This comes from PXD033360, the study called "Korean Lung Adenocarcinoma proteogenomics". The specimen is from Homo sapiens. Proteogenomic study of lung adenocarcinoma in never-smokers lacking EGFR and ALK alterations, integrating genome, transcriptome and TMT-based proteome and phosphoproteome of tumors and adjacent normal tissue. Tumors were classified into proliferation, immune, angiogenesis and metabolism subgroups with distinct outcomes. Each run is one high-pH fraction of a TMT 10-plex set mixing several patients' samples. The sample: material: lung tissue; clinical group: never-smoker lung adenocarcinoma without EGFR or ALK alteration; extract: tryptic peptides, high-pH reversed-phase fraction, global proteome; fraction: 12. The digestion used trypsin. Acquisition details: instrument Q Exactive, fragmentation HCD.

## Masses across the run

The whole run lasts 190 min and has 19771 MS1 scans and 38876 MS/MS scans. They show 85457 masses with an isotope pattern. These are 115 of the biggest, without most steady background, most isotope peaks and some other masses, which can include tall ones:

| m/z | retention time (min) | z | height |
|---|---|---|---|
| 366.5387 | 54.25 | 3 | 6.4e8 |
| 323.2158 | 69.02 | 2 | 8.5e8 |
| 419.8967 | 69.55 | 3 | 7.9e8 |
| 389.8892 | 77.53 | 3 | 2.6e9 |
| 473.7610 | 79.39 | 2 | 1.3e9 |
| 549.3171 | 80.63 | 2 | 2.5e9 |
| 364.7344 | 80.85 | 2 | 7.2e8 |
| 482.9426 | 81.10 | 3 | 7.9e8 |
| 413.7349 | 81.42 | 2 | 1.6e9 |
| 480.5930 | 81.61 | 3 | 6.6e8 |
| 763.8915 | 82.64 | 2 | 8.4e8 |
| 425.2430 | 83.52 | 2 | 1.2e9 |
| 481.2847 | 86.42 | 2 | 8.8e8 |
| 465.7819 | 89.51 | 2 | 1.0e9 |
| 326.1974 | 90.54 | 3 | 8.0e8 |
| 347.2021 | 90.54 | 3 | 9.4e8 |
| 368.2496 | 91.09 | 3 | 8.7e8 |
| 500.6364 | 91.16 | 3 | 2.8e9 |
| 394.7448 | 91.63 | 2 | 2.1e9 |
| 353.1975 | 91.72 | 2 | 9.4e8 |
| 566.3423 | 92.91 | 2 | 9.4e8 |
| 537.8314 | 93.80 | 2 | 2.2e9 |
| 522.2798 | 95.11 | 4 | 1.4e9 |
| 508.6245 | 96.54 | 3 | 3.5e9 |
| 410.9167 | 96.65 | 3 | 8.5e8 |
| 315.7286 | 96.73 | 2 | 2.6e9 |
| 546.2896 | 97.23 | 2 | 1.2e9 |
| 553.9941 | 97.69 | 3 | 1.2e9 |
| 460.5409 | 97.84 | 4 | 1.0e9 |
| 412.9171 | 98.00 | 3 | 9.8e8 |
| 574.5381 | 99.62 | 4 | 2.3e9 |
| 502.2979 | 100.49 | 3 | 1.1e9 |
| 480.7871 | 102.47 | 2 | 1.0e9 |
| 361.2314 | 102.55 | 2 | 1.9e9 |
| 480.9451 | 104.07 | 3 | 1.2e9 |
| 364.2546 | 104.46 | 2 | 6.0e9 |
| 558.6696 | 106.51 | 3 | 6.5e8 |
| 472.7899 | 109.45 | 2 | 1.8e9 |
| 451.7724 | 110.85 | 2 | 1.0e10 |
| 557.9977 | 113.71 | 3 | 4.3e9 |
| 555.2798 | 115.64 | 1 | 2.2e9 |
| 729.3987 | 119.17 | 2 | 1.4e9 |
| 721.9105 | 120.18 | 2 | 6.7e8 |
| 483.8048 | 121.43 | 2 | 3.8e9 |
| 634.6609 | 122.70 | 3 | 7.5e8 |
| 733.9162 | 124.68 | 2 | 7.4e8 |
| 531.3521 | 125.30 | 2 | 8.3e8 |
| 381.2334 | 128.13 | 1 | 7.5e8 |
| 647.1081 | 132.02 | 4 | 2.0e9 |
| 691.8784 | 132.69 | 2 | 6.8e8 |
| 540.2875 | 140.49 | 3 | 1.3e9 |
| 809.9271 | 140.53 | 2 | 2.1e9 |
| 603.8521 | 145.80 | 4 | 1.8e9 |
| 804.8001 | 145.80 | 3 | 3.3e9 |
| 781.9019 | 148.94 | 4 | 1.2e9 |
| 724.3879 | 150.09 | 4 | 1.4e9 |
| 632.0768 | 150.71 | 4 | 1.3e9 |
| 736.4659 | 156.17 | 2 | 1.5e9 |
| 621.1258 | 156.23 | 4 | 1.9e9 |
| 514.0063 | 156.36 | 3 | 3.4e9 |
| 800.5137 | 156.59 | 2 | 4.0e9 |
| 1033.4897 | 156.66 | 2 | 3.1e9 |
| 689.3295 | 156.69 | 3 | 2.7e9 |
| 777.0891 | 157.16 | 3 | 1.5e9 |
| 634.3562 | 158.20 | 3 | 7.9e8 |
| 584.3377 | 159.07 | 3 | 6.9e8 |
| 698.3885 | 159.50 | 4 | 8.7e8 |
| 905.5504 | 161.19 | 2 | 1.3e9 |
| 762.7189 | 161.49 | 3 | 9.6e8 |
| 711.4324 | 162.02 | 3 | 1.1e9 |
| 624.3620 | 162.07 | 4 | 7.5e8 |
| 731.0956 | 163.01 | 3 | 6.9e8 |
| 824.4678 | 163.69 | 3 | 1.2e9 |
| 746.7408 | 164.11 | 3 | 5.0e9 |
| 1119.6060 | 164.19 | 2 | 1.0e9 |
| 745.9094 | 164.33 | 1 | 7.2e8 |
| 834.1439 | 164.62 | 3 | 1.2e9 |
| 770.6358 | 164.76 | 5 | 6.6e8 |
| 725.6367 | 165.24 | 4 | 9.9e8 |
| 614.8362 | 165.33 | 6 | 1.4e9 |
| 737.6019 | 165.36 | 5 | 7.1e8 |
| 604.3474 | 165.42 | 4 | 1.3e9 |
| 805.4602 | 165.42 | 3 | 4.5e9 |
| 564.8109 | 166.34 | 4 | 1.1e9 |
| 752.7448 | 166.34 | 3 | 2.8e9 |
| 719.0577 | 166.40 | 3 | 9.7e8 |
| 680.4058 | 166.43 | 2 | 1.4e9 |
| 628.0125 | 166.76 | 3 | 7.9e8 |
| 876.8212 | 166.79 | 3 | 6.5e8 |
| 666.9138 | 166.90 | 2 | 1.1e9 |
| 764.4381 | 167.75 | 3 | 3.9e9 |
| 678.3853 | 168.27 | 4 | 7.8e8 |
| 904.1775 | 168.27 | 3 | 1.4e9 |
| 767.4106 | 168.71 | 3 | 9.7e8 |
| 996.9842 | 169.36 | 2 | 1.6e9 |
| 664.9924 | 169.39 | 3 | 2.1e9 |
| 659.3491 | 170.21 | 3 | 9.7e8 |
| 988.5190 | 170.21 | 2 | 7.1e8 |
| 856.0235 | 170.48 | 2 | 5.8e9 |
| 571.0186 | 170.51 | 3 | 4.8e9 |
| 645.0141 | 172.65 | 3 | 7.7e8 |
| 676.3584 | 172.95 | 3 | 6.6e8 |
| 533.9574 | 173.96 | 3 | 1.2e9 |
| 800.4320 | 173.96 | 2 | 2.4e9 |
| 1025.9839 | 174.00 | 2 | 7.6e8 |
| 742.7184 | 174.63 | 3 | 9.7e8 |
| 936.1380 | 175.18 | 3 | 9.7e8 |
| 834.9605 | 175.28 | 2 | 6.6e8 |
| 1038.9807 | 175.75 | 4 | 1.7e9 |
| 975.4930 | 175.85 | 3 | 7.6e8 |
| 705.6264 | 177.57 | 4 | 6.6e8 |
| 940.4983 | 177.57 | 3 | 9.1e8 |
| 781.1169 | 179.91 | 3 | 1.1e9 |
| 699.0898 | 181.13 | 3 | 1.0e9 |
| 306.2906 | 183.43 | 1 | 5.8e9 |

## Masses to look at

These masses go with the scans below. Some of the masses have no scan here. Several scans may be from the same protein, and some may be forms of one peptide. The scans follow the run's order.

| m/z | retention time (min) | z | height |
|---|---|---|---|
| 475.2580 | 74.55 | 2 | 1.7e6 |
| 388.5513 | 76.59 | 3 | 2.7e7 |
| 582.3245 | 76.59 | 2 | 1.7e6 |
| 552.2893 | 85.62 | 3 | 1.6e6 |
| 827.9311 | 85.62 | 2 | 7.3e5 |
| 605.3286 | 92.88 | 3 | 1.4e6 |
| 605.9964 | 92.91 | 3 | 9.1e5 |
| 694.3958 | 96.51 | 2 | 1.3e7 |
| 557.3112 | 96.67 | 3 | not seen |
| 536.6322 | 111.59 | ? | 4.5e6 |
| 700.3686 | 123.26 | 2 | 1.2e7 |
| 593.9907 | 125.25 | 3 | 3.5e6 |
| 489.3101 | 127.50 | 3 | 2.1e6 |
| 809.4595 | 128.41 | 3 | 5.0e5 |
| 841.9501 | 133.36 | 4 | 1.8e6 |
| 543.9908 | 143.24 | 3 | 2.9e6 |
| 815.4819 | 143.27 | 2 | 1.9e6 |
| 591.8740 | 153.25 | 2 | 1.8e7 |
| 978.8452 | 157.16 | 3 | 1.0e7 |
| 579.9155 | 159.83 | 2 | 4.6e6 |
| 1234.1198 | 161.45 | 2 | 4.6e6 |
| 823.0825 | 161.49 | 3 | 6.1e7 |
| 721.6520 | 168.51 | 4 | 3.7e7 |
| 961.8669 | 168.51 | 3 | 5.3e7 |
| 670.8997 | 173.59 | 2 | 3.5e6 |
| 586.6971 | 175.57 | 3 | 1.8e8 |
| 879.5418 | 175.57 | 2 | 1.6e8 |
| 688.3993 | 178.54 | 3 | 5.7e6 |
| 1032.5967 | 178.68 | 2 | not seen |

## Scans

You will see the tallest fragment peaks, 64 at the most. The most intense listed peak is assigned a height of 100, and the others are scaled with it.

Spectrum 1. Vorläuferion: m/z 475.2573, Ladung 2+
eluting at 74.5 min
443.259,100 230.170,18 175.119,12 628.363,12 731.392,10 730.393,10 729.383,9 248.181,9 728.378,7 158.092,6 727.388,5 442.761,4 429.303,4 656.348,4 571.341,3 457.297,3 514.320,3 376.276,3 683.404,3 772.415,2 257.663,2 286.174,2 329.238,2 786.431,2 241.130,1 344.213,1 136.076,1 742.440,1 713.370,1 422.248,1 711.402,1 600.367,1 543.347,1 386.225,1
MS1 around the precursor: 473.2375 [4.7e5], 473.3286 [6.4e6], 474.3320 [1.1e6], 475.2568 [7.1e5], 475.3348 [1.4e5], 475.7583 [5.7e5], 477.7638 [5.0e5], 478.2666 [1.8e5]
Marked peaks:
| m/z | ion |
|---|---|
| 158.092 | y1-17 |
| 175.119 | y1 |
| 230.170 | tag ion |
| 344.213 | b2 |
| 429.303 | a3 |
| 443.259 | precursor-64^2 |
| 457.297 | b3 |
| 514.320 | b4 |
| 543.347 | a5 |
| 571.341 | b5 |
| 600.367 | a6 |
| 628.363 | b6 |
| 711.402 | b7-64 |
Best hit: (tmt)-GGLGGGM(ox)R
Assignment confidence: 99%
From: Ras GTPase-activating protein-binding protein 1 (G3BP1, Q13283)

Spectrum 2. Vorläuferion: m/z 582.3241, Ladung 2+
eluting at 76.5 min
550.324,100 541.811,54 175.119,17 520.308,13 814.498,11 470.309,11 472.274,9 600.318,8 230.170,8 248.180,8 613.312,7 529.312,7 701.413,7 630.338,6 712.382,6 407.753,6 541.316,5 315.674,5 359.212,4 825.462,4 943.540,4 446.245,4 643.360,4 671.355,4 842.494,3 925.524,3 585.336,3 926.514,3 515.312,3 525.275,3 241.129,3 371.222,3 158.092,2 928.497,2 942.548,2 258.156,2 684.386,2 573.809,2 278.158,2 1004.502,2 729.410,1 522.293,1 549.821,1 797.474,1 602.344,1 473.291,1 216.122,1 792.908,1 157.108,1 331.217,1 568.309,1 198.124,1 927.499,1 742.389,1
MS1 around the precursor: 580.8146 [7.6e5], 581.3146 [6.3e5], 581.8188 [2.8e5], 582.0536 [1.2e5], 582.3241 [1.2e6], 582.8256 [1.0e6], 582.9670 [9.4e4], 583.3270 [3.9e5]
Marked peaks:
| m/z | ion |
|---|---|
| 157.108 | y1-18 |
| 158.092 | y1-17 |
| 175.119 | y1 |
| 230.170 | tag ion |
| 258.156 | y2-64 |
| 331.217 | a1 |
| 359.212 | b1 |
| 470.309 | y4-64 |
| 515.312 | b2 |
| 550.324 | precursor-64^2 |
| 573.809 | precursor-17^2 |
| 585.336 | y5-64 |
| 602.344 | a3 |
| 613.312 | b3-17 |
| 630.338 | b3 |
| 701.413 | a4 |
| 712.382 | b4-17 |
| 729.410 | b4 |
| 814.498 | a5 |
| 825.462 | b5-17 |
| 842.494 | b5 |
| 925.524 | b6-64 |
Best hit: (tmt)-ERDVIM(ox)R
Assignment confidence: 99%
From: Eukaryotic initiation factor 4A-I (EIF4A1, P60842) (or a close relative)

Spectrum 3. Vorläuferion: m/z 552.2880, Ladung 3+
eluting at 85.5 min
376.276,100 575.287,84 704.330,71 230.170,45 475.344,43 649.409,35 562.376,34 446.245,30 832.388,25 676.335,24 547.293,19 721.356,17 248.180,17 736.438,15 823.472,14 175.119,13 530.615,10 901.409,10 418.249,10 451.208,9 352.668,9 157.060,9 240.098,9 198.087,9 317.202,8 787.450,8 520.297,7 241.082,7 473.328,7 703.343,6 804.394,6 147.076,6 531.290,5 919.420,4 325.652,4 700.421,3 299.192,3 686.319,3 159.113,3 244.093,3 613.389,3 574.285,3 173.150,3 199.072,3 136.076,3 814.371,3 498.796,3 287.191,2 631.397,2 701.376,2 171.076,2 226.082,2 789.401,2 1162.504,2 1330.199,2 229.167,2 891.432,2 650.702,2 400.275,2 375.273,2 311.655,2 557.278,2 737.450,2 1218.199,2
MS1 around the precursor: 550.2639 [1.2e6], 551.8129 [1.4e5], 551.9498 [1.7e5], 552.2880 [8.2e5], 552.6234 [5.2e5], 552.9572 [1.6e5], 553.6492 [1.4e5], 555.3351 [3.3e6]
Marked peaks:
| m/z | ion |
|---|---|
| 230.170 | tag ion |
| 317.202 | b1 |
| 376.276 | y1 |
| 418.249 | a2 |
| 446.245 | b2 |
| 475.344 | y2 |
| 547.293 | a3 |
| 557.278 | b3-18 |
| 562.376 | y3 |
| 575.287 | b3 |
| 631.397 | y4-18 |
| 649.409 | y4 |
| 676.335 | a4 |
| 686.319 | b4-18 |
| 704.330 | b4 |
| 736.438 | y5 |
| 804.394 | a5 |
| 814.371 | b5-18 |
| 823.472 | y6 |
| 832.388 | b5 |
| 901.409 | b6-18 |
| 919.420 | b6 |
| 1162.504 | b9-18 |
Best hit: (tmt)-SEEEQSSSSVK(tmt)
Assignment confidence: 99%
From: Heterogeneous nuclear ribonucleoproteins C1/C2 (HNRNPC, P07910)

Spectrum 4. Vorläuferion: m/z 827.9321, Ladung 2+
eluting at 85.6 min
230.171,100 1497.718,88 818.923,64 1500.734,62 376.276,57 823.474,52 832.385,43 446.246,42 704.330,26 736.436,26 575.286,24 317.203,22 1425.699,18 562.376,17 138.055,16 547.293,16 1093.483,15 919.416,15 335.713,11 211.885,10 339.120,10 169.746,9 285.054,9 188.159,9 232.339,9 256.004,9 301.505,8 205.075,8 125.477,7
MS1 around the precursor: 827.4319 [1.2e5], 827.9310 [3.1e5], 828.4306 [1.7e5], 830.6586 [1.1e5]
Same neutral mass as scan 3, at another charge and at about the same time. Recurring here: that scan's b3, b4, b5, b6, y1, y3, y5 and y6.
Marked peaks:
| m/z | ion |
|---|---|
| 230.171 | tag ion |
| 317.203 | b1 |
| 376.276 | y1 |
| 446.246 | b2 |
| 547.293 | a3 |
| 562.376 | y3 |
| 575.286 | b3 |
| 704.330 | b4 |
| 736.436 | y5 |
| 818.923 | precursor-18^2 |
| 823.474 | y6 |
| 832.385 | b5 |
| 919.416 | b6 |
| 1093.483 | b8 |
Best hit: (tmt)-SEEEQSSSSVK(tmt)
Assignment confidence: 99%
From: Heterogeneous nuclear ribonucleoproteins C1/C2 (HNRNPC, P07910)

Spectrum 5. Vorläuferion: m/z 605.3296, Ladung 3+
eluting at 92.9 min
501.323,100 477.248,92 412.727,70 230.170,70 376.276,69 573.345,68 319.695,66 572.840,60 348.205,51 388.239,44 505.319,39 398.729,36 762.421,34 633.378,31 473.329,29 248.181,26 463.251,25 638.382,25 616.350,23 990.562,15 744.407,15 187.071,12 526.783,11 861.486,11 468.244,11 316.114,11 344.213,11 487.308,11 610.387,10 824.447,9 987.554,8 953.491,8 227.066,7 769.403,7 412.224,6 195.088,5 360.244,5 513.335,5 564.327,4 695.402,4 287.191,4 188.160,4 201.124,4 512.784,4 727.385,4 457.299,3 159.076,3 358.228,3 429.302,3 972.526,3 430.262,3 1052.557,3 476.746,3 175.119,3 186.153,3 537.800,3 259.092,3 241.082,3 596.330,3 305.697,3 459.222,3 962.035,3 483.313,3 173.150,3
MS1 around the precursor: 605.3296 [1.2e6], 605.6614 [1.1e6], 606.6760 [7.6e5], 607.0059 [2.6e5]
Marked peaks:
| m/z | ion |
|---|---|
| 159.076 | internal GE-28 |
| 187.071 | internal GE |
| 195.088 | internal HG |
| 230.170 | tag ion |
| 241.082 | internal EE-18 |
| 259.092 | internal EE |
| 287.191 | b1 |
| 316.114 | internal GEE |
| 319.695 | b4^2 |
| 348.205 | b5^2 |
| 360.244 | a2 |
| 376.276 | y1 |
| 388.239 | b2 |
| 412.727 | b6^2 |
| 468.244 | b7-18^2 |
| 473.329 | a3 |
| 477.248 | b7^2 |
| 483.313 | b3-18 |
| 487.308 | y2-18 |
| 501.323 | b3 |
| 505.319 | y2 |
| 526.783 | b8^2 |
| 610.387 | a4 |
| 616.350 | y3-17 |
| 633.378 | y3 |
| 638.382 | b4 |
| 695.402 | b5 |
| 744.407 | y4-18 |
| 762.421 | y4 |
| 824.447 | b6 |
| 861.486 | y5 |
| 953.491 | b7 |
| 972.526 | y6-18 |
| 1052.557 | b8 |
Best hit: (tmt)-GTIHGEEVEQEK(tmt)
Assignment confidence: 99%
From: T-cell surface glycoprotein CD8 beta chain (CD8B, P10966) (or a close relative)

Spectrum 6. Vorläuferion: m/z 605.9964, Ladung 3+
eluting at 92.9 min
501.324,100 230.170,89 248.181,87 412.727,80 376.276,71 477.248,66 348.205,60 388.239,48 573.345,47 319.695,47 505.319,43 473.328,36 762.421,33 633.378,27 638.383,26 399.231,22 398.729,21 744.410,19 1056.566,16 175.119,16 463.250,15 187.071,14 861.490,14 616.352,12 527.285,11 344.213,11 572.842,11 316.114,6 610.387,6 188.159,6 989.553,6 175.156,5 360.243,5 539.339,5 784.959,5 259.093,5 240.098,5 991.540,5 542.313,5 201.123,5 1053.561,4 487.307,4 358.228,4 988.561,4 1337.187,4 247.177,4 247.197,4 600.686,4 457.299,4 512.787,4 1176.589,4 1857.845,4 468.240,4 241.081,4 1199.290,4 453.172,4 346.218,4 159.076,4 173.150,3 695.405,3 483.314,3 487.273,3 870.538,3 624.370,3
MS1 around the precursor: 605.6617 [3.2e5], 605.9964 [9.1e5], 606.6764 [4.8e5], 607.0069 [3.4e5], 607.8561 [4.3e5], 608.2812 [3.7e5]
Marked peaks:
| m/z | ion |
|---|---|
| 159.076 | internal GE-28 |
| 187.071 | internal GE |
| 230.170 | tag ion |
| 241.081 | internal EE-18 |
| 259.093 | internal EE |
| 316.114 | internal GEE |
| 319.695 | b4^2 |
| 348.205 | b5^2 |
| 360.243 | a2 |
| 376.276 | y1 |
| 388.239 | b2 |
| 412.727 | b6^2 |
| 453.172 | internal HGEE |
| 468.240 | b7-18^2 |
| 473.328 | a3 |
| 477.248 | b7^2 |
| 483.314 | b3-18 |
| 487.307 | y2-18 |
| 501.324 | b3 |
| 505.319 | y2 |
| 610.387 | a4 |
| 616.352 | y3-17 |
| 633.378 | y3 |
| 638.383 | b4 |
| 695.405 | b5 |
| 744.410 | y4-18 |
| 762.421 | y4 |
| 861.490 | y5 |
| 1176.589 | y8 |
Best hit: (tmt)-GTIHGEEVEQEK(tmt) with an M+2 precursor
Assignment confidence: 99%
From: T-cell surface glycoprotein CD8 beta chain (CD8B, P10966) (or a close relative)

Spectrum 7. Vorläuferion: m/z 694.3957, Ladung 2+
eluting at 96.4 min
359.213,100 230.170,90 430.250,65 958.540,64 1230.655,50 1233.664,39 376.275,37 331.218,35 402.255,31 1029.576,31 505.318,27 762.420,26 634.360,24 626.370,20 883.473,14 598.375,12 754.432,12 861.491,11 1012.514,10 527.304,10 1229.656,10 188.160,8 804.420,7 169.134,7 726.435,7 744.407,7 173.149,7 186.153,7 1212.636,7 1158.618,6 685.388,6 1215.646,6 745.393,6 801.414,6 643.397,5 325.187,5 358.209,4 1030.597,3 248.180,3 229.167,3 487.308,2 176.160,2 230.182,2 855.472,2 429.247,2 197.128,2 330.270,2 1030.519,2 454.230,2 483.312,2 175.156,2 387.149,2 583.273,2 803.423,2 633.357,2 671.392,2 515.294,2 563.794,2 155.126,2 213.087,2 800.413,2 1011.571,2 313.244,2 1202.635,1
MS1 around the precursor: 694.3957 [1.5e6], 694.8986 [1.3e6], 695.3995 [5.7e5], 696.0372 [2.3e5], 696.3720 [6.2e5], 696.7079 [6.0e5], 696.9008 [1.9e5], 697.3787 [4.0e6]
Marked peaks: no ion series assigned
Best hit: no reliable match

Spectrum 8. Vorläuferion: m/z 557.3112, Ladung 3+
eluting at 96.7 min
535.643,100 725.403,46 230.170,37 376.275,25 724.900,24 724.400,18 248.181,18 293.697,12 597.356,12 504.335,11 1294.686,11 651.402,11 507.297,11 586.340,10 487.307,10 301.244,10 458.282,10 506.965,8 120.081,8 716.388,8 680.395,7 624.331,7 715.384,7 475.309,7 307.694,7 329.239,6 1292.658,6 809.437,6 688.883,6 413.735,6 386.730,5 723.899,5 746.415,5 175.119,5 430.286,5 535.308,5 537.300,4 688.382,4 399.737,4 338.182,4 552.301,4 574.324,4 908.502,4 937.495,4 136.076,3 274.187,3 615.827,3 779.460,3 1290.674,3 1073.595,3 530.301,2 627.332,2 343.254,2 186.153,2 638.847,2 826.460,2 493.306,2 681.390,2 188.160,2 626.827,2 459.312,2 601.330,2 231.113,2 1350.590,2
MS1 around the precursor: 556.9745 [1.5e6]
Marked peaks:
| m/z | ion |
|---|---|
| 120.081 | Imm-F |
| 230.170 | tag ion |
| 301.244 | a1 |
| 307.694 | b3^2 |
| 329.239 | b1 |
| 376.275 | y1 |
| 430.286 | a2 |
| 458.282 | b2 |
| 487.307 | y2-17 |
| 504.335 | y2 |
| 535.643 | precursor-64^3 |
| 597.356 | b3-17 |
| 651.402 | y3 |
| 779.460 | y4 |
| 826.460 | b5-64 |
| 908.502 | y5 |
Best hit: (tmt)-VERM(ox)EQFQK(tmt) with an M+1 precursor
Assignment confidence: 99%
From: Hsp90 co-chaperone Cdc37 (CDC37, Q16543)

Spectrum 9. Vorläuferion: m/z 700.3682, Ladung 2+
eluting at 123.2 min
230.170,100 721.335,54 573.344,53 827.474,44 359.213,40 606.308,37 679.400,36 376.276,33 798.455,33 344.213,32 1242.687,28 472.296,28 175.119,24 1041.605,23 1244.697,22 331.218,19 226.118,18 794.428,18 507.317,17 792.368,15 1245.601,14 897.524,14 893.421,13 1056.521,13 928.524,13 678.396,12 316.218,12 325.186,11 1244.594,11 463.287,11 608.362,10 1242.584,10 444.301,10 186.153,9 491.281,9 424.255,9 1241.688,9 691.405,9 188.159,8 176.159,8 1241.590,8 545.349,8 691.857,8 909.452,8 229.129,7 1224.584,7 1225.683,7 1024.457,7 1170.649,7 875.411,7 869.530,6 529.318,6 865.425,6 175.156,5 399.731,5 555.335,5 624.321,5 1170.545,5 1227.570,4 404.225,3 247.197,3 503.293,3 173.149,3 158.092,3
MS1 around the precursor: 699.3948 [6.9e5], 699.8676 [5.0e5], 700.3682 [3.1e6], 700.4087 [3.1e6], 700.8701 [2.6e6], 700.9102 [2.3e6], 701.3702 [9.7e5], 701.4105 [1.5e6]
Marked peaks:
| m/z | ion |
|---|---|
| 230.170 | tag ion |
| 316.218 | a1 |
| 344.213 | b1 |
| 376.276 | y1 |
| 463.287 | a2 |
| 491.281 | b2 |
| 507.317 | y2 |
| 606.308 | b3 |
| 608.362 | y3 |
| 679.400 | y4 |
| 691.857 | precursor-17^2 |
| 721.335 | b4 |
| 792.368 | b5 |
| 794.428 | y5 |
| 865.425 | a6 |
| 875.411 | b6-18 |
| 893.421 | b6 |
| 909.452 | y6 |
| 1024.457 | b7 |
| 1056.521 | y7 |
Best hit: (tmt)-NFDDATMK(tmt)
Assignment confidence: 99%
From: Calponin-2 (CNN2, Q99439)
Further peaks fit a co-eluting peptide: (tmt)-ELTPQVVSAAR [z=2] - y1 175.119, y4 404.225, b2 472.296, y5 503.293, b3 573.344, b5 798.455, y8 827.474, b6 897.524, y9 928.524, y10 1041.605

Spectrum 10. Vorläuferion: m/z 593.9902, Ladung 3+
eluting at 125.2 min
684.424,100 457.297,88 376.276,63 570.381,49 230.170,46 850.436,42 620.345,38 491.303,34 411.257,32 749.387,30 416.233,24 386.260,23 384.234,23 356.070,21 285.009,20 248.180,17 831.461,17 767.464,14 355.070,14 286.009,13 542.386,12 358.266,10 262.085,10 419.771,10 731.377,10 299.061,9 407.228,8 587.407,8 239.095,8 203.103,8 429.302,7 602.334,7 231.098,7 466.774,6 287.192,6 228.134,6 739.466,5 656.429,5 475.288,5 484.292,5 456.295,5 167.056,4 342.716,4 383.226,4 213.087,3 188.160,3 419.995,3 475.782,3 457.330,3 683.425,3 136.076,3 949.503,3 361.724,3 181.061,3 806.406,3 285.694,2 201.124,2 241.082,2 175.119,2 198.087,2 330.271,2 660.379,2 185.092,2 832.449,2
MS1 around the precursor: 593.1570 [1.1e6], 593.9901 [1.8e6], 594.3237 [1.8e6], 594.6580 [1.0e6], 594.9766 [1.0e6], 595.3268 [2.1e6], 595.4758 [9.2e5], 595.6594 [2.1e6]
Marked peaks:
| m/z | ion |
|---|---|
| 201.124 | internal VT |
| 203.103 | internal TE-28 |
| 213.087 | internal TE-18 |
| 228.134 | internal IN |
| 230.170 | tag ion |
| 231.098 | internal TE |
| 262.085 | internal NM(ox) |
| 287.192 | b1 |
| 358.266 | a2 |
| 376.276 | y1 |
| 386.260 | b2 |
| 429.302 | a3 |
| 457.297 | b3 |
| 491.303 | y2 |
| 542.386 | a4 |
| 570.381 | b4 |
| 602.334 | y3-18 |
| 620.345 | y3 |
| 656.429 | a5 |
| 684.424 | b5 |
| 731.377 | y4-18 |
| 749.387 | y4 |
| 767.464 | b6-64 |
| 831.461 | b6 |
| 850.436 | y5 |
| 949.503 | y6 |
Best hit: (tmt)-GVAINM(ox)VTEEDK(tmt)
Assignment confidence: 99%
From: Eukaryotic initiation factor 4A-I (EIF4A1, P60842)

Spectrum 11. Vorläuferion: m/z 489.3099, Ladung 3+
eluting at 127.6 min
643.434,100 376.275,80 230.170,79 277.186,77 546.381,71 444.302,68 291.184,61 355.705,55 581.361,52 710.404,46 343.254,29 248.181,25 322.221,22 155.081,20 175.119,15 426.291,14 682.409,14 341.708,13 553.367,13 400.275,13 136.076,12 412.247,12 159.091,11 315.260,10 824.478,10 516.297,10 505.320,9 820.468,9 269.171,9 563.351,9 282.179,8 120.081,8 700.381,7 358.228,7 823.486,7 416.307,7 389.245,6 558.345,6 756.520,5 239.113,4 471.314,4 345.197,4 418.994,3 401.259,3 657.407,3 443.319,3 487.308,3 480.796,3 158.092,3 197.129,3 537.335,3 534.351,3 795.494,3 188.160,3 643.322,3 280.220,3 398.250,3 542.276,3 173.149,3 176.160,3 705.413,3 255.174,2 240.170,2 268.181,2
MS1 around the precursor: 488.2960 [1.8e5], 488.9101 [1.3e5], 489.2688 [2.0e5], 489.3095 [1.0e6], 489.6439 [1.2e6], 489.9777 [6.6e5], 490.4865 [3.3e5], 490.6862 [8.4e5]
Marked peaks:
| m/z | ion |
|---|---|
| 155.081 | internal PG |
| 230.170 | tag ion |
| 239.113 | internal TH |
| 282.179 | b3-18^2 |
| 291.184 | b3^2 |
| 315.260 | a1 |
| 322.221 | y4^2 |
| 343.254 | b1 |
| 355.705 | b4^2 |
| 376.275 | y1 |
| 412.247 | b5^2 |
| 416.307 | a2 |
| 426.291 | b2-18 |
| 444.302 | b2 |
| 546.381 | y3 |
| 553.367 | a3 |
| 563.351 | b3-18 |
| 581.361 | b3 |
| 643.434 | y4 |
| 682.409 | a4 |
| 710.404 | b4 |
| 756.520 | y5 |
| 795.494 | a5 |
| 823.486 | b5 |
Best hit: (tmt)-LTHELPGIK(tmt)
Assignment confidence: 99%
From: Deoxynucleotidyltransferase terminal-interacting protein 1 (DNTTIP1, Q9H147)

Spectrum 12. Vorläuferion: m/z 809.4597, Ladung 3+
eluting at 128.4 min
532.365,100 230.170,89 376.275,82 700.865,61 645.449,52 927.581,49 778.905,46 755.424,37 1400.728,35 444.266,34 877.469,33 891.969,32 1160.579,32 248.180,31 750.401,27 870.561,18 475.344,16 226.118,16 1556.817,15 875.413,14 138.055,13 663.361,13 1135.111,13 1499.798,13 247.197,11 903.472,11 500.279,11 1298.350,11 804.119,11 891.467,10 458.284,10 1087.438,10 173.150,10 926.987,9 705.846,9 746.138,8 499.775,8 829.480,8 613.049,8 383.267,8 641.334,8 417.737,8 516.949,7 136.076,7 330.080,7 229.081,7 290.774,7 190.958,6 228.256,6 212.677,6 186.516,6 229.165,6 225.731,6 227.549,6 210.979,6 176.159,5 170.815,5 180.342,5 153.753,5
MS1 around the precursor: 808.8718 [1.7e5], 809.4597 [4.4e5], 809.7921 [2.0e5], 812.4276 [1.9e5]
Marked peaks:
| m/z | ion |
|---|---|
| 226.118 | internal PQ |
| 230.170 | tag ion |
| 376.275 | y1 |
| 444.266 | b2 |
| 475.344 | y2 |
| 499.775 | b7^2 |
| 532.365 | y3 |
| 645.449 | y4 |
| 700.865 | b11^2 |
| 750.401 | b12^2 |
| 755.424 | b5-17 |
| 778.905 | b13^2 |
| 870.561 | y6 |
| 891.467 | b15^2 |
| 927.581 | y7 |
| 1400.728 | b11 |
| 1499.798 | b12 |
| 1556.817 | b13 |
Best hit: (tmt)-VDATRPEATTEVGPQIGVK(tmt)
Assignment confidence: 99%
From: Msx2-interacting protein (SPEN, Q96T58)

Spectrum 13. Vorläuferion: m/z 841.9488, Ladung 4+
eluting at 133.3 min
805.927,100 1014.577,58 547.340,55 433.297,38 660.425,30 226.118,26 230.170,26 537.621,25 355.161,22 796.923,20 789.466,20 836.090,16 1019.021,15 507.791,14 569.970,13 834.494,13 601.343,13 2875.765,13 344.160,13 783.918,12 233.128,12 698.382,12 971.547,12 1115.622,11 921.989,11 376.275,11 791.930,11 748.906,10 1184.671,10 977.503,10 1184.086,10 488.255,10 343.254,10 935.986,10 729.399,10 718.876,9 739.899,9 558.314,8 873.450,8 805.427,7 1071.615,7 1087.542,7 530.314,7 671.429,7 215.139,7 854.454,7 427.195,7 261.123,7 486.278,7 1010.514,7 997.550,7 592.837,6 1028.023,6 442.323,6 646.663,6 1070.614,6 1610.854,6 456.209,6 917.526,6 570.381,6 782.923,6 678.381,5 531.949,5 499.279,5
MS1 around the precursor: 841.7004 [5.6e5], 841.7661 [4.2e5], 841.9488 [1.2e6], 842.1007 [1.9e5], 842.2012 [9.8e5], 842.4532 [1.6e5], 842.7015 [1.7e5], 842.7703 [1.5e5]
Marked peaks:
| m/z | ion |
|---|---|
| 230.170 | tag ion |
| 343.254 | b1 |
| 355.161 | internal PQE |
| 376.275 | y1 |
| 433.297 | y2 |
| 442.323 | b2 |
| 456.209 | internal TPQE |
| 486.278 | b6^2 |
| 499.279 | y7-17^2 |
| 507.791 | y7^2 |
| 530.314 | y3-17 |
| 547.340 | y3 |
| 558.314 | y8^2 |
| 570.381 | b3 |
| 592.837 | b8^2 |
| 660.425 | y4 |
| 671.429 | b4 |
| 789.466 | y5 |
| 834.494 | b5 |
| 917.526 | y6 |
| 971.547 | b6 |
| 997.550 | y7-17 |
| 1014.577 | y7 |
| 1070.614 | b7 |
| 1071.615 | b7+i |
| 1115.622 | y8 |
| 1184.671 | b8 |
| 1610.854 | b13-64 |
Best hit: (tmt)-IVQTYHVNM(ox)AGTNPYTTITPQEINGK(tmt)
Assignment confidence: 99%
From: Alpha-actinin-1 (ACTN1, P12814)

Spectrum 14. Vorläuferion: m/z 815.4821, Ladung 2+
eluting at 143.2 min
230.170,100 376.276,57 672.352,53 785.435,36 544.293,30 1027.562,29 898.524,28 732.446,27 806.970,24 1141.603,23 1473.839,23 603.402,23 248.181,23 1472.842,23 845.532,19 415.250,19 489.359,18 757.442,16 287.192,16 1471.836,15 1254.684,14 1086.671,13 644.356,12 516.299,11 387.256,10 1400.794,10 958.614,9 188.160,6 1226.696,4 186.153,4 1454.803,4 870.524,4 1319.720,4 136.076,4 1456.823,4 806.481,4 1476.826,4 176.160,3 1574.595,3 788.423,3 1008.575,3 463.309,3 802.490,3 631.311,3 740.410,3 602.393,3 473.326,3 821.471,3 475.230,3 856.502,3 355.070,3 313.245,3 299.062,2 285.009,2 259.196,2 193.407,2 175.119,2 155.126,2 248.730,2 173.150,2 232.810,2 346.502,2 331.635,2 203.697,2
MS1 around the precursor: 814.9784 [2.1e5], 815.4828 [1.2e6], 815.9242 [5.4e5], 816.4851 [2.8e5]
Marked peaks:
| m/z | ion |
|---|---|
| 230.170 | tag ion |
| 259.196 | a1 |
| 287.192 | b1 |
| 376.276 | y1 |
| 387.256 | a2 |
| 415.250 | b2 |
| 489.359 | y2 |
| 516.299 | a3 |
| 544.293 | b3 |
| 603.402 | y3 |
| 644.356 | a4 |
| 672.352 | b4 |
| 732.446 | y4 |
| 757.442 | a5 |
| 785.435 | b5 |
| 806.481 | precursor-18^2 |
| 806.970 | precursor-17^2 |
| 845.532 | y5 |
| 870.524 | a6 |
| 898.524 | b6 |
| 958.614 | y6 |
| 1027.562 | b7 |
| 1086.671 | y7 |
| 1141.603 | b8 |
| 1226.696 | a9 |
| 1254.684 | b9 |
Best hit: (tmt)-GQEQLLENIK(tmt)
Assignment confidence: 99%
From: Heat shock factor protein 1 (HSF1, Q00613)

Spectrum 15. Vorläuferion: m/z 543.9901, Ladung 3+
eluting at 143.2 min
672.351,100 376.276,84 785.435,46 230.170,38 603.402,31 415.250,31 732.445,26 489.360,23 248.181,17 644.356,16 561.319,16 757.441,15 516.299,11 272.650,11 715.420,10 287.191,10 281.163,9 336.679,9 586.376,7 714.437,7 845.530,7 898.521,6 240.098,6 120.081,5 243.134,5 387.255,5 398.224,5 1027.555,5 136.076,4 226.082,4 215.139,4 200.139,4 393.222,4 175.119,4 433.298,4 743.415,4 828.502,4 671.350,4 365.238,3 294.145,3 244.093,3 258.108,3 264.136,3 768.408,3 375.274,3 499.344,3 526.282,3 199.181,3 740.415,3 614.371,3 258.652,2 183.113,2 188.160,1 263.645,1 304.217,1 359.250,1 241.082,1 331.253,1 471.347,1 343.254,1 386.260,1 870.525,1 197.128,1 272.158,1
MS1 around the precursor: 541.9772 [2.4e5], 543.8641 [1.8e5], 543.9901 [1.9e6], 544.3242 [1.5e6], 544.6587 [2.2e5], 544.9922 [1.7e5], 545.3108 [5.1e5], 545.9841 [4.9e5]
Same neutral mass as scan 14, at another charge and at about the same time. Shared peaks include that scan's b5, b6, b7, y1, y2, y3, y4 and y5.
Marked peaks:
| m/z | ion |
|---|---|
| 215.139 | internal LE-28 |
| 226.082 | internal EN-18 |
| 230.170 | tag ion |
| 240.098 | internal QE-18 |
| 243.134 | internal LE |
| 244.093 | internal EN |
| 258.108 | internal QE |
| 287.191 | b1 |
| 359.250 | y1-17 |
| 376.276 | y1 |
| 387.255 | a2 |
| 398.224 | b2-17 |
| 415.250 | b2 |
| 471.347 | y2-18 |
| 489.360 | y2 |
| 516.299 | a3 |
| 526.282 | b3-18 |
| 586.376 | y3-17 |
| 603.402 | y3 |
| 644.356 | a4 |
| 672.351 | b4 |
| 714.437 | y4-18 |
| 715.420 | y4-17 |
| 732.445 | y4 |
| 757.441 | a5 |
| 768.408 | b5-17 |
| 785.435 | b5 |
| 828.502 | y5-17 |
| 845.530 | y5 |
| 870.525 | a6 |
| 898.521 | b6 |
| 1027.555 | b7 |
Best hit: (tmt)-GQEQLLENIK(tmt)
Assignment confidence: 99%
From: Heat shock factor protein 1 (HSF1, Q00613)

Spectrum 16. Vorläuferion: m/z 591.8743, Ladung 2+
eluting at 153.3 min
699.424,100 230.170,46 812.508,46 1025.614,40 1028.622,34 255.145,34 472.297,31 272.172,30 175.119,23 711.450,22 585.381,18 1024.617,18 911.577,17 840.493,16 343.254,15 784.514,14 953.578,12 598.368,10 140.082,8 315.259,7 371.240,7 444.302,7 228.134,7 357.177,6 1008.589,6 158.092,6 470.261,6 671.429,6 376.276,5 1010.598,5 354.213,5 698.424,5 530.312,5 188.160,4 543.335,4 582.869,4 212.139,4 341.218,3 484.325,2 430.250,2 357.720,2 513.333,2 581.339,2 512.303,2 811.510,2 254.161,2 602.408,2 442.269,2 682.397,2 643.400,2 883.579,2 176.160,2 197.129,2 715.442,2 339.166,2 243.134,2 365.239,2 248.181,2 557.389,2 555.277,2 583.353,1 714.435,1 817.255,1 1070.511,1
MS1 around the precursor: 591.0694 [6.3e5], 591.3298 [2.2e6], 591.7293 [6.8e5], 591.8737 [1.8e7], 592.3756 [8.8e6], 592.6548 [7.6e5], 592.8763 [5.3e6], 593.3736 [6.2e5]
Marked peaks:
| m/z | ion |
|---|---|
| 158.092 | y1-17 |
| 175.119 | y1 |
| 197.129 | internal VP |
| 228.134 | internal LN |
| 230.170 | tag ion |
| 243.134 | internal EL |
| 254.161 | y2-18 |
| 255.145 | y2-17 |
| 272.172 | y2 |
| 315.259 | a1 |
| 339.166 | internal ELN-18 |
| 341.218 | internal LNI |
| 343.254 | b1 |
| 354.213 | y3-17 |
| 357.177 | internal ELN |
| 371.240 | y3 |
| 444.302 | a2 |
| 470.261 | internal ELNI |
| 472.297 | b2 |
| 484.325 | y4 |
| 557.389 | a3 |
| 581.339 | y5-17 |
| 582.869 | precursor-18^2 |
| 585.381 | b3 |
| 598.368 | y5 |
| 671.429 | a4 |
| 682.397 | b4-17 |
| 699.424 | b4 |
| 711.450 | y6 |
| 784.514 | a5 |
| 812.508 | b5 |
| 840.493 | y7 |
| 883.579 | a6 |
| 911.577 | b6 |
Best hit: (tmt)-LELNIVPR
Assignment confidence: 99%
From: Phosphatidylinositol 4-kinase type 2-alpha (PI4K2A, Q9BTU6)

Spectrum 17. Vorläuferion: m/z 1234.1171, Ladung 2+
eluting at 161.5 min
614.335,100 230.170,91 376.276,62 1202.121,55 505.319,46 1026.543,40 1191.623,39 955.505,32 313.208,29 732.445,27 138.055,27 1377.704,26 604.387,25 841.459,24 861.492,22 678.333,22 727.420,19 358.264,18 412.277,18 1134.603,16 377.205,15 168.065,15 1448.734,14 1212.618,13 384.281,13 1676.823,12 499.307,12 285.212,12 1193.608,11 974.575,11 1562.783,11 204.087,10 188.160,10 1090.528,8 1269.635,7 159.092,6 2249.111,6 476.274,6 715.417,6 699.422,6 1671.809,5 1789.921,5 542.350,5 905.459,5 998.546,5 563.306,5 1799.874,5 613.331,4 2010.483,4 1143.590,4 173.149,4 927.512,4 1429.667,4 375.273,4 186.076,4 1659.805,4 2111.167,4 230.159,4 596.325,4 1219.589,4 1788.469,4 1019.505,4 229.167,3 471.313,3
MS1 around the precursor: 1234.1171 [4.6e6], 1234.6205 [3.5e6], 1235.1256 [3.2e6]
Marked peaks:
| m/z | ion |
|---|---|
| 159.092 | Imm-W |
| 230.170 | tag ion |
| 358.264 | y1-18 |
| 376.276 | y1 |
| 377.205 | b1 |
| 412.277 | b2-64 |
| 476.274 | b2 |
| 499.307 | b3-64 |
| 505.319 | y2 |
| 563.306 | b3 |
| 604.387 | y3 |
| 614.335 | b4-64 |
| 678.333 | b4 |
| 715.417 | y4-17 |
| 727.420 | b5-64 |
| 732.445 | y4 |
| 841.459 | b6-64 |
| 861.492 | y5 |
| 905.459 | b6 |
| 955.505 | b7-64 |
| 974.575 | y6 |
| 1019.505 | b7 |
| 1026.543 | b8-64 |
| 1134.603 | y7 |
| 1191.623 | y8 |
| 1202.121 | precursor-64^2 |
| 1212.618 | b9-64 |
| 1269.635 | b10-64 |
| 1377.704 | y9 |
| 1429.667 | b11-64 |
| 1448.734 | y10 |
| 1562.783 | y11 |
| 1659.805 | y12-17 |
| 1671.809 | b13-64 |
| 1676.823 | y12 |
| 1789.921 | y13 |
Best hit: (tmt)-M(ox)VSDINNAWGC(cam)LEQVEK(tmt)
Assignment confidence: 99%
From: Alpha-actinin-1 (ACTN1, P12814)

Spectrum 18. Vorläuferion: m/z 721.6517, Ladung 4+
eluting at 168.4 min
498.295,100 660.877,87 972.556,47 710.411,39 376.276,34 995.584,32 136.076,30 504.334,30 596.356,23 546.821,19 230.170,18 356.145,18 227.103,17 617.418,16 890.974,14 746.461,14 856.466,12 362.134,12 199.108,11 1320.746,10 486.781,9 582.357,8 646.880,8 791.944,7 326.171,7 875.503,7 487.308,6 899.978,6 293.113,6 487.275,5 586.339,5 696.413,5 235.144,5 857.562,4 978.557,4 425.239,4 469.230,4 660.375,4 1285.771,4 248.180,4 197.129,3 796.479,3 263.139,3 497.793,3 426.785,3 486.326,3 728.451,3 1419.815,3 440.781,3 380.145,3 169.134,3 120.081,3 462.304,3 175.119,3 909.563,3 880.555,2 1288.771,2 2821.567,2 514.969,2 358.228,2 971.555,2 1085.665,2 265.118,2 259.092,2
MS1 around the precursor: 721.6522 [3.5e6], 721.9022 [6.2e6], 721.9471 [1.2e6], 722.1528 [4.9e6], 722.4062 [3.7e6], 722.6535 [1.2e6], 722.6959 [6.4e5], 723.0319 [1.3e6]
Marked peaks:
| m/z | ion |
|---|---|
| 136.076 | Imm-Y |
| 169.134 | internal PV-28 |
| 197.129 | internal PV |
| 199.108 | internal PE-28 |
| 227.103 | internal PE |
| 230.170 | tag ion |
| 235.144 | internal VY-28 |
| 259.092 | internal EE |
| 263.139 | internal VY |
| 265.118 | internal YE-28 |
| 293.113 | internal YE |
| 326.171 | internal LDP |
| 356.145 | internal PEE |
| 362.134 | internal YES-18 |
| 376.276 | y1 |
| 380.145 | internal YES |
| 425.239 | internal LDPV |
| 440.781 | b7^2 |
| 469.230 | internal LPEE |
| 486.326 | y2-18 |
| 486.781 | y6^2 |
| 487.308 | y2-17 |
| 498.295 | b8^2 |
| 504.334 | y2 |
| 546.821 | b9^2 |
| 596.356 | b10^2 |
| 617.418 | y3 |
| 660.877 | b11^2 |
| 710.411 | b12^2 |
| 728.451 | y4-18 |
| 746.461 | y4 |
| 791.944 | b13^2 |
| 856.466 | b14^2 |
| 875.503 | y5 |
| 880.555 | b7 |
| 890.974 | b15-18^2 |
| 899.978 | b15^2 |
| 972.556 | y6 |
| 978.557 | b8-17 |
| 995.584 | b8 |
| 1320.746 | b11 |
| 1419.815 | b12 |
Best hit: (tmt)-RLGPGGLDPVEVYESLPEELQK(tmt)
Assignment confidence: 99%
From: Hsp90 co-chaperone Cdc37 (CDC37, Q16543)

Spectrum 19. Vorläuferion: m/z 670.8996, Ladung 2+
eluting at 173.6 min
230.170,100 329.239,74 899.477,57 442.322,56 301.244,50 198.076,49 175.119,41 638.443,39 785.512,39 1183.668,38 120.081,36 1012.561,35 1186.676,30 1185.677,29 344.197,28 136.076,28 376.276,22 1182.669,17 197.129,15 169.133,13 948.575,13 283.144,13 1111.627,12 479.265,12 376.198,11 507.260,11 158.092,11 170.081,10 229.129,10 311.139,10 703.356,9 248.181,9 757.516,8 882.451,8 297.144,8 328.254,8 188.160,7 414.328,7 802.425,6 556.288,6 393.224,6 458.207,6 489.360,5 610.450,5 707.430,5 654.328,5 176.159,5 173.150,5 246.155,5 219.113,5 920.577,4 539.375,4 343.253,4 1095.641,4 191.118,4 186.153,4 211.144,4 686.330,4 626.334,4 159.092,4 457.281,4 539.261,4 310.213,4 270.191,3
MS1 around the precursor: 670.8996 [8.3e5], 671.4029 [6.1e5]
Marked peaks:
| m/z | ion |
|---|---|
| 120.081 | Imm-F |
| 136.076 | Imm-Y |
| 158.092 | y1-17 |
| 169.133 | internal PV-28 |
| 175.119 | y1 |
| 191.118 | internal FA-28 |
| 197.129 | internal PV |
| 211.144 | internal LP |
| 219.113 | internal FA |
| 229.129 | y2-17 |
| 230.170 | tag ion |
| 246.155 | y2 |
| 283.144 | internal FY-28 |
| 301.244 | a1 |
| 310.213 | internal LPV |
| 311.139 | internal FY |
| 329.239 | b1 |
| 344.197 | internal PVF |
| 376.198 | y3-17 |
| 393.224 | y3 |
| 414.328 | a2 |
| 442.322 | b2 |
| 457.281 | internal LPVF |
| 458.207 | internal FYF |
| 507.260 | internal PVFY |
| 539.261 | y4-17 |
| 539.375 | b3 |
| 556.288 | y4 |
| 610.450 | a4 |
| 638.443 | b4 |
| 654.328 | internal PVFYF |
| 686.330 | y5-17 |
| 703.356 | y5 |
| 757.516 | a5 |
| 785.512 | b5 |
| 802.425 | y6 |
| 882.451 | y7-17 |
| 899.477 | y7 |
| 920.577 | a6 |
| 948.575 | b6 |
| 1012.561 | y8 |
| 1095.641 | b7 |
Best hit: (tmt)-VLPVFYFAR
Assignment confidence: 99%
From: Ubiquitin carboxyl-terminal hydrolase 19 (USP19, O94966)

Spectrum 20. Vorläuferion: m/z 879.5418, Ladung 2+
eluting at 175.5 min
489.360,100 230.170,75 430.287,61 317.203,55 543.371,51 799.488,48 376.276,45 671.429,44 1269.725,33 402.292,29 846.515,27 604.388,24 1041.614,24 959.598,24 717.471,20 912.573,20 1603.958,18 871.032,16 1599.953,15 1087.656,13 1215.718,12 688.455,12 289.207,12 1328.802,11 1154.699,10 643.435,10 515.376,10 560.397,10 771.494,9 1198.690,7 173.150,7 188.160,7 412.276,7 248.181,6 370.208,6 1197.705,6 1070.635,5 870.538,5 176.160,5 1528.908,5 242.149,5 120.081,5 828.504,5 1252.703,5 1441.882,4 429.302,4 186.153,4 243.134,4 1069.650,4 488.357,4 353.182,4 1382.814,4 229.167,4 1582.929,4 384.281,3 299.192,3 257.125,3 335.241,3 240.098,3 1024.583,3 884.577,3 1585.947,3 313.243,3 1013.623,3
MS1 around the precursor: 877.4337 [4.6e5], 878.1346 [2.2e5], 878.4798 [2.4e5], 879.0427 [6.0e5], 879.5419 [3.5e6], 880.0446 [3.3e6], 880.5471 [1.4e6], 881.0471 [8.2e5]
Marked peaks:
| m/z | ion |
|---|---|
| 230.170 | tag ion |
| 242.149 | internal LQ |
| 243.134 | internal IE |
| 257.125 | internal QQ |
| 289.207 | a1 |
| 317.203 | b1 |
| 370.208 | internal LQQ |
| 376.276 | y1 |
| 402.292 | a2 |
| 412.276 | b2-18 |
| 430.287 | b2 |
| 489.360 | y2 |
| 515.376 | a3 |
| 543.371 | b3 |
| 604.388 | y3 |
| 643.435 | a4 |
| 671.429 | b4 |
| 717.471 | y4 |
| 771.494 | a5 |
| 799.488 | b5 |
| 828.504 | y5-18 |
| 846.515 | y5 |
| 870.538 | precursor-18^2 |
| 871.032 | precursor-17^2 |
| 884.577 | a6 |
| 912.573 | b6 |
| 959.598 | y6 |
| 1013.623 | a7 |
| 1024.583 | b7-17 |
| 1041.614 | b7 |
| 1069.650 | y7-18 |
| 1070.635 | y7-17 |
| 1087.656 | y7 |
| 1154.699 | b8 |
| 1197.705 | y8-18 |
| 1198.690 | y8-17 |
| 1215.718 | y8 |
| 1252.703 | b9-17 |
| 1269.725 | b9 |
| 1328.802 | y9 |
| 1382.814 | b10 |
| 1441.882 | y10 |
Best hit: (tmt)-SILQQIELDLK(tmt)
Assignment confidence: 99%
From: Eukaryotic initiation factor 4A-I (EIF4A1, P60842)

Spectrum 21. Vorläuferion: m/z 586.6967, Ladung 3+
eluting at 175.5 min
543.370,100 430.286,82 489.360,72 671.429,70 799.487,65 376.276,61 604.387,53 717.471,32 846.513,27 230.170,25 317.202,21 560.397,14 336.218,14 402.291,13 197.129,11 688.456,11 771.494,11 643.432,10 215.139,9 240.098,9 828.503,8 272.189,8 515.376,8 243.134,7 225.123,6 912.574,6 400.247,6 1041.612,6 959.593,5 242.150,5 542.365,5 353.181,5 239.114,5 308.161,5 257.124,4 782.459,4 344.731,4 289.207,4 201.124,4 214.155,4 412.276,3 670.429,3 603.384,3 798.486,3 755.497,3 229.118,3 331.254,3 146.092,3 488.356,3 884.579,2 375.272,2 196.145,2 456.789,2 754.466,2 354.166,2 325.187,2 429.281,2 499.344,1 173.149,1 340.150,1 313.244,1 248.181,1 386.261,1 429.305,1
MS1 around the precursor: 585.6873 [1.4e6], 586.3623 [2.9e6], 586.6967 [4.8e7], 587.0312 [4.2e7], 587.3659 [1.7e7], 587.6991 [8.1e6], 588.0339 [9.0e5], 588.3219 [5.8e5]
The same neutral mass as scan 20, in a different charge state and at about the same time. Shared peaks include scan 20's b6, b7, y1, y2, y3, y4, y5 and y6.
Marked peaks:
| m/z | ion |
|---|---|
| 201.124 | internal LD-28 |
| 214.155 | internal LQ-28 |
| 215.139 | internal IE-28 |
| 225.123 | internal IE-18 |
| 229.118 | internal LD |
| 230.170 | tag ion |
| 242.150 | internal LQ |
| 243.134 | internal IE |
| 257.124 | internal QQ |
| 289.207 | a1 |
| 317.202 | b1 |
| 376.276 | y1 |
| 402.291 | a2 |
| 412.276 | b2-18 |
| 430.286 | b2 |
| 489.360 | y2 |
| 515.376 | a3 |
| 543.370 | b3 |
| 604.387 | y3 |
| 643.432 | a4 |
| 671.429 | b4 |
| 717.471 | y4 |
| 771.494 | a5 |
| 782.459 | b5-17 |
| 799.487 | b5 |
| 828.503 | y5-18 |
| 846.513 | y5 |
| 884.579 | a6 |
| 912.574 | b6 |
| 959.593 | y6 |
| 1041.612 | b7 |
Best hit: (tmt)-SILQQIELDLK(tmt)
Assignment confidence: 99%
From: Eukaryotic initiation factor 4A-I (EIF4A1, P60842)

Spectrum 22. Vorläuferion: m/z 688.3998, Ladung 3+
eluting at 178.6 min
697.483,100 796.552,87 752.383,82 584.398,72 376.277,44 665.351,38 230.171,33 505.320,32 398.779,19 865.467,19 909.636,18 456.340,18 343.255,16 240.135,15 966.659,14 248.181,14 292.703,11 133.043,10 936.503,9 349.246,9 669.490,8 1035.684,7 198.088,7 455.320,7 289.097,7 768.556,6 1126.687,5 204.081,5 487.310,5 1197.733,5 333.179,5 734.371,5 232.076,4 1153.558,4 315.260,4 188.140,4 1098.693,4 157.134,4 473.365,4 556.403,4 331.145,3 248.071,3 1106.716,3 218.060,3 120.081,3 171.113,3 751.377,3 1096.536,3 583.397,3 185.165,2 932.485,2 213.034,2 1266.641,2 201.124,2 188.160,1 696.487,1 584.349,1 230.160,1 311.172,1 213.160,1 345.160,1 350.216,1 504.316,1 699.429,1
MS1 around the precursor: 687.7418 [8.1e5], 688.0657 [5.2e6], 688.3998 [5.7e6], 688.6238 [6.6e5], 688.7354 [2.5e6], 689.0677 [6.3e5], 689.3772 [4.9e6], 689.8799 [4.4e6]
Marked peaks:
| m/z | ion |
|---|---|
| 133.043 | Imm-C(cam) |
| 171.113 | internal LG |
| 185.165 | internal LV-28 |
| 201.124 | internal IS |
| 204.081 | internal C(cam)A-28 |
| 213.160 | internal LV |
| 218.060 | internal GC(cam) |
| 230.171 | tag ion |
| 232.076 | internal C(cam)A |
| 248.071 | internal SC(cam) |
| 289.097 | internal GC(cam)A |
| 315.260 | a1 |
| 331.145 | internal LGC(cam) |
| 333.179 | y3^2 |
| 343.255 | b1 |
| 345.160 | internal C(cam)AI |
| 376.277 | y1 |
| 456.340 | b2 |
| 487.310 | y2-18 |
| 505.320 | y2 |
| 556.403 | a3 |
| 584.398 | b3 |
| 665.351 | y3 |
| 669.490 | a4 |
| 697.483 | b4 |
| 734.371 | y4-18 |
| 752.383 | y4 |
| 768.556 | a5 |
| 796.552 | b5 |
| 865.467 | y5 |
| 909.636 | b6 |
| 936.503 | y6 |
| 966.659 | b7 |
| 1096.536 | y7 |
| 1098.693 | a8 |
| 1126.687 | b8 |
| 1153.558 | y8 |
| 1197.733 | b9 |
| 1266.641 | y9 |
Best hit: (tmt)-LLQLVLGC(cam)AISC(cam)EK(tmt) with an M+1 precursor
Assignment confidence: 99%
From: Protein Hook homolog 2 (HOOK2, Q96ED9)

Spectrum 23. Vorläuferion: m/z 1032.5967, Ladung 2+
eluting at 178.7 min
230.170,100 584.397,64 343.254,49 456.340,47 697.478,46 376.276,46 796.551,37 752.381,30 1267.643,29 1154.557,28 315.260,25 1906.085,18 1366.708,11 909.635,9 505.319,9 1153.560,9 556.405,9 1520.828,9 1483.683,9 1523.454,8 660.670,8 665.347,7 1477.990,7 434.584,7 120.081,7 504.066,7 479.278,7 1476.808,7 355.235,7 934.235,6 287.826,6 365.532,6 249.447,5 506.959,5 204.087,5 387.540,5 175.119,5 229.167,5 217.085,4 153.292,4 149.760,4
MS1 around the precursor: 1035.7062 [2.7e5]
Marked peaks:
| m/z | ion |
|---|---|
| 230.170 | tag ion |
| 315.260 | a1 |
| 343.254 | b1 |
| 355.235 | internal LQL |
| 376.276 | y1 |
| 456.340 | b2 |
| 505.319 | y2 |
| 556.405 | a3 |
| 584.397 | b3 |
| 665.347 | y3 |
| 697.478 | b4 |
| 752.381 | y4 |
| 796.551 | b5 |
| 909.635 | b6 |
| 1153.560 | y8 |
| 1154.557 | y8+i |
Best hit: (tmt)-LLQLVLGC(cam)AISC(cam)EK(tmt) with an M+2 precursor
Assignment confidence: 99%
From: Protein Hook homolog 2 (HOOK2, Q96ED9)

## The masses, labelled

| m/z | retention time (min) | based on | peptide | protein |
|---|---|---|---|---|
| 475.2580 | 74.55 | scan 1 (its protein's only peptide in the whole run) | (tmt)-GGLGGGM(ox)R | G3BP1 (rests on one peptide) |
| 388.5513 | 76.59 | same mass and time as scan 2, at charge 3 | (tmt)-ERDVIM(ox)R | EIF4A1 (or a close relative) |
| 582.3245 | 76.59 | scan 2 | (tmt)-ERDVIM(ox)R | EIF4A1 (or a close relative) |
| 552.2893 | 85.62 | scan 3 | (tmt)-SEEEQSSSSVK(tmt) | HNRNPC |
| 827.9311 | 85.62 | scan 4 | (tmt)-SEEEQSSSSVK(tmt) | HNRNPC |
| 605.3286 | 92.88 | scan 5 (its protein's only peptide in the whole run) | (tmt)-GTIHGEEVEQEK(tmt) | CD8B (or a close relative) (rests on one peptide) |
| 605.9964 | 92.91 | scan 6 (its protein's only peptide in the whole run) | (tmt)-GTIHGEEVEQEK(tmt) with an M+2 precursor | CD8B (or a close relative) (rests on one peptide) |
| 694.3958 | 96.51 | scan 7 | no label | - |
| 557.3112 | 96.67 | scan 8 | (tmt)-VERM(ox)EQFQK(tmt) with an M+1 precursor | CDC37 |
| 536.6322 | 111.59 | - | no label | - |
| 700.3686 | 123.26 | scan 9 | (tmt)-NFDDATMK(tmt) | CNN2 |
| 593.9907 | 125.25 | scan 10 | (tmt)-GVAINM(ox)VTEEDK(tmt) | EIF4A1 |
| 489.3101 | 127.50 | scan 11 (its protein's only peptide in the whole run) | (tmt)-LTHELPGIK(tmt) | DNTTIP1 (rests on one peptide) |
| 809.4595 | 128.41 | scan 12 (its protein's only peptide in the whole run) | (tmt)-VDATRPEATTEVGPQIGVK(tmt) | SPEN (rests on one peptide) |
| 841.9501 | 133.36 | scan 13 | (tmt)-IVQTYHVNM(ox)AGTNPYTTITPQEINGK(tmt) | ACTN1 |
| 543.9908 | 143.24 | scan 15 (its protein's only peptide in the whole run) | (tmt)-GQEQLLENIK(tmt) | HSF1 (rests on one peptide) |
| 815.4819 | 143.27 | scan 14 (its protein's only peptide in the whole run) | (tmt)-GQEQLLENIK(tmt) | HSF1 (rests on one peptide) |
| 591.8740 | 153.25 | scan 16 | (tmt)-LELNIVPR | PI4K2A |
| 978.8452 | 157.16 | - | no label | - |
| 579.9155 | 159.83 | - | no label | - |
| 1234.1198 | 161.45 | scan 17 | (tmt)-M(ox)VSDINNAWGC(cam)LEQVEK(tmt) | ACTN1 |
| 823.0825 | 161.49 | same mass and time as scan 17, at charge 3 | (tmt)-M(ox)VSDINNAWGC(cam)LEQVEK(tmt) | ACTN1 |
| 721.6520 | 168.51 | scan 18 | (tmt)-RLGPGGLDPVEVYESLPEELQK(tmt) | CDC37 |
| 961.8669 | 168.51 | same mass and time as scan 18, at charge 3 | (tmt)-RLGPGGLDPVEVYESLPEELQK(tmt) | CDC37 |
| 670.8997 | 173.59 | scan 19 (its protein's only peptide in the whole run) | (tmt)-VLPVFYFAR | USP19 (rests on one peptide) |
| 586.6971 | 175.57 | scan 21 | (tmt)-SILQQIELDLK(tmt) | EIF4A1 |
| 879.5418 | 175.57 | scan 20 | (tmt)-SILQQIELDLK(tmt) | EIF4A1 |
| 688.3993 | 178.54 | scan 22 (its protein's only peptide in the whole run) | (tmt)-LLQLVLGC(cam)AISC(cam)EK(tmt) with an M+1 precursor | HOOK2 (rests on one peptide) |
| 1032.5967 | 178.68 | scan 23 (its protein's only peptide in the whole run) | (tmt)-LLQLVLGC(cam)AISC(cam)EK(tmt) with an M+2 precursor | HOOK2 (rests on one peptide) |

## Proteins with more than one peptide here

- Scans 2, 10, 20 and 21: 3 peptides of Eukaryotic initiation factor 4A-I (EIF4A1, P60842). These scans cover residues 89-99, 310-316 and 370-381 of its 406 residues. 1 of the peptides could also come from a close relative.
- Scans 8 and 18: 2 peptides of Hsp90 co-chaperone Cdc37 (CDC37, Q16543). These scans cover residues 37-45 and 286-307 of its 378 residues.
- Scans 13 and 17: 2 peptides of Alpha-actinin-1 (ACTN1, P12814). These scans cover residues 360-376 and 578-603 of its 892 residues.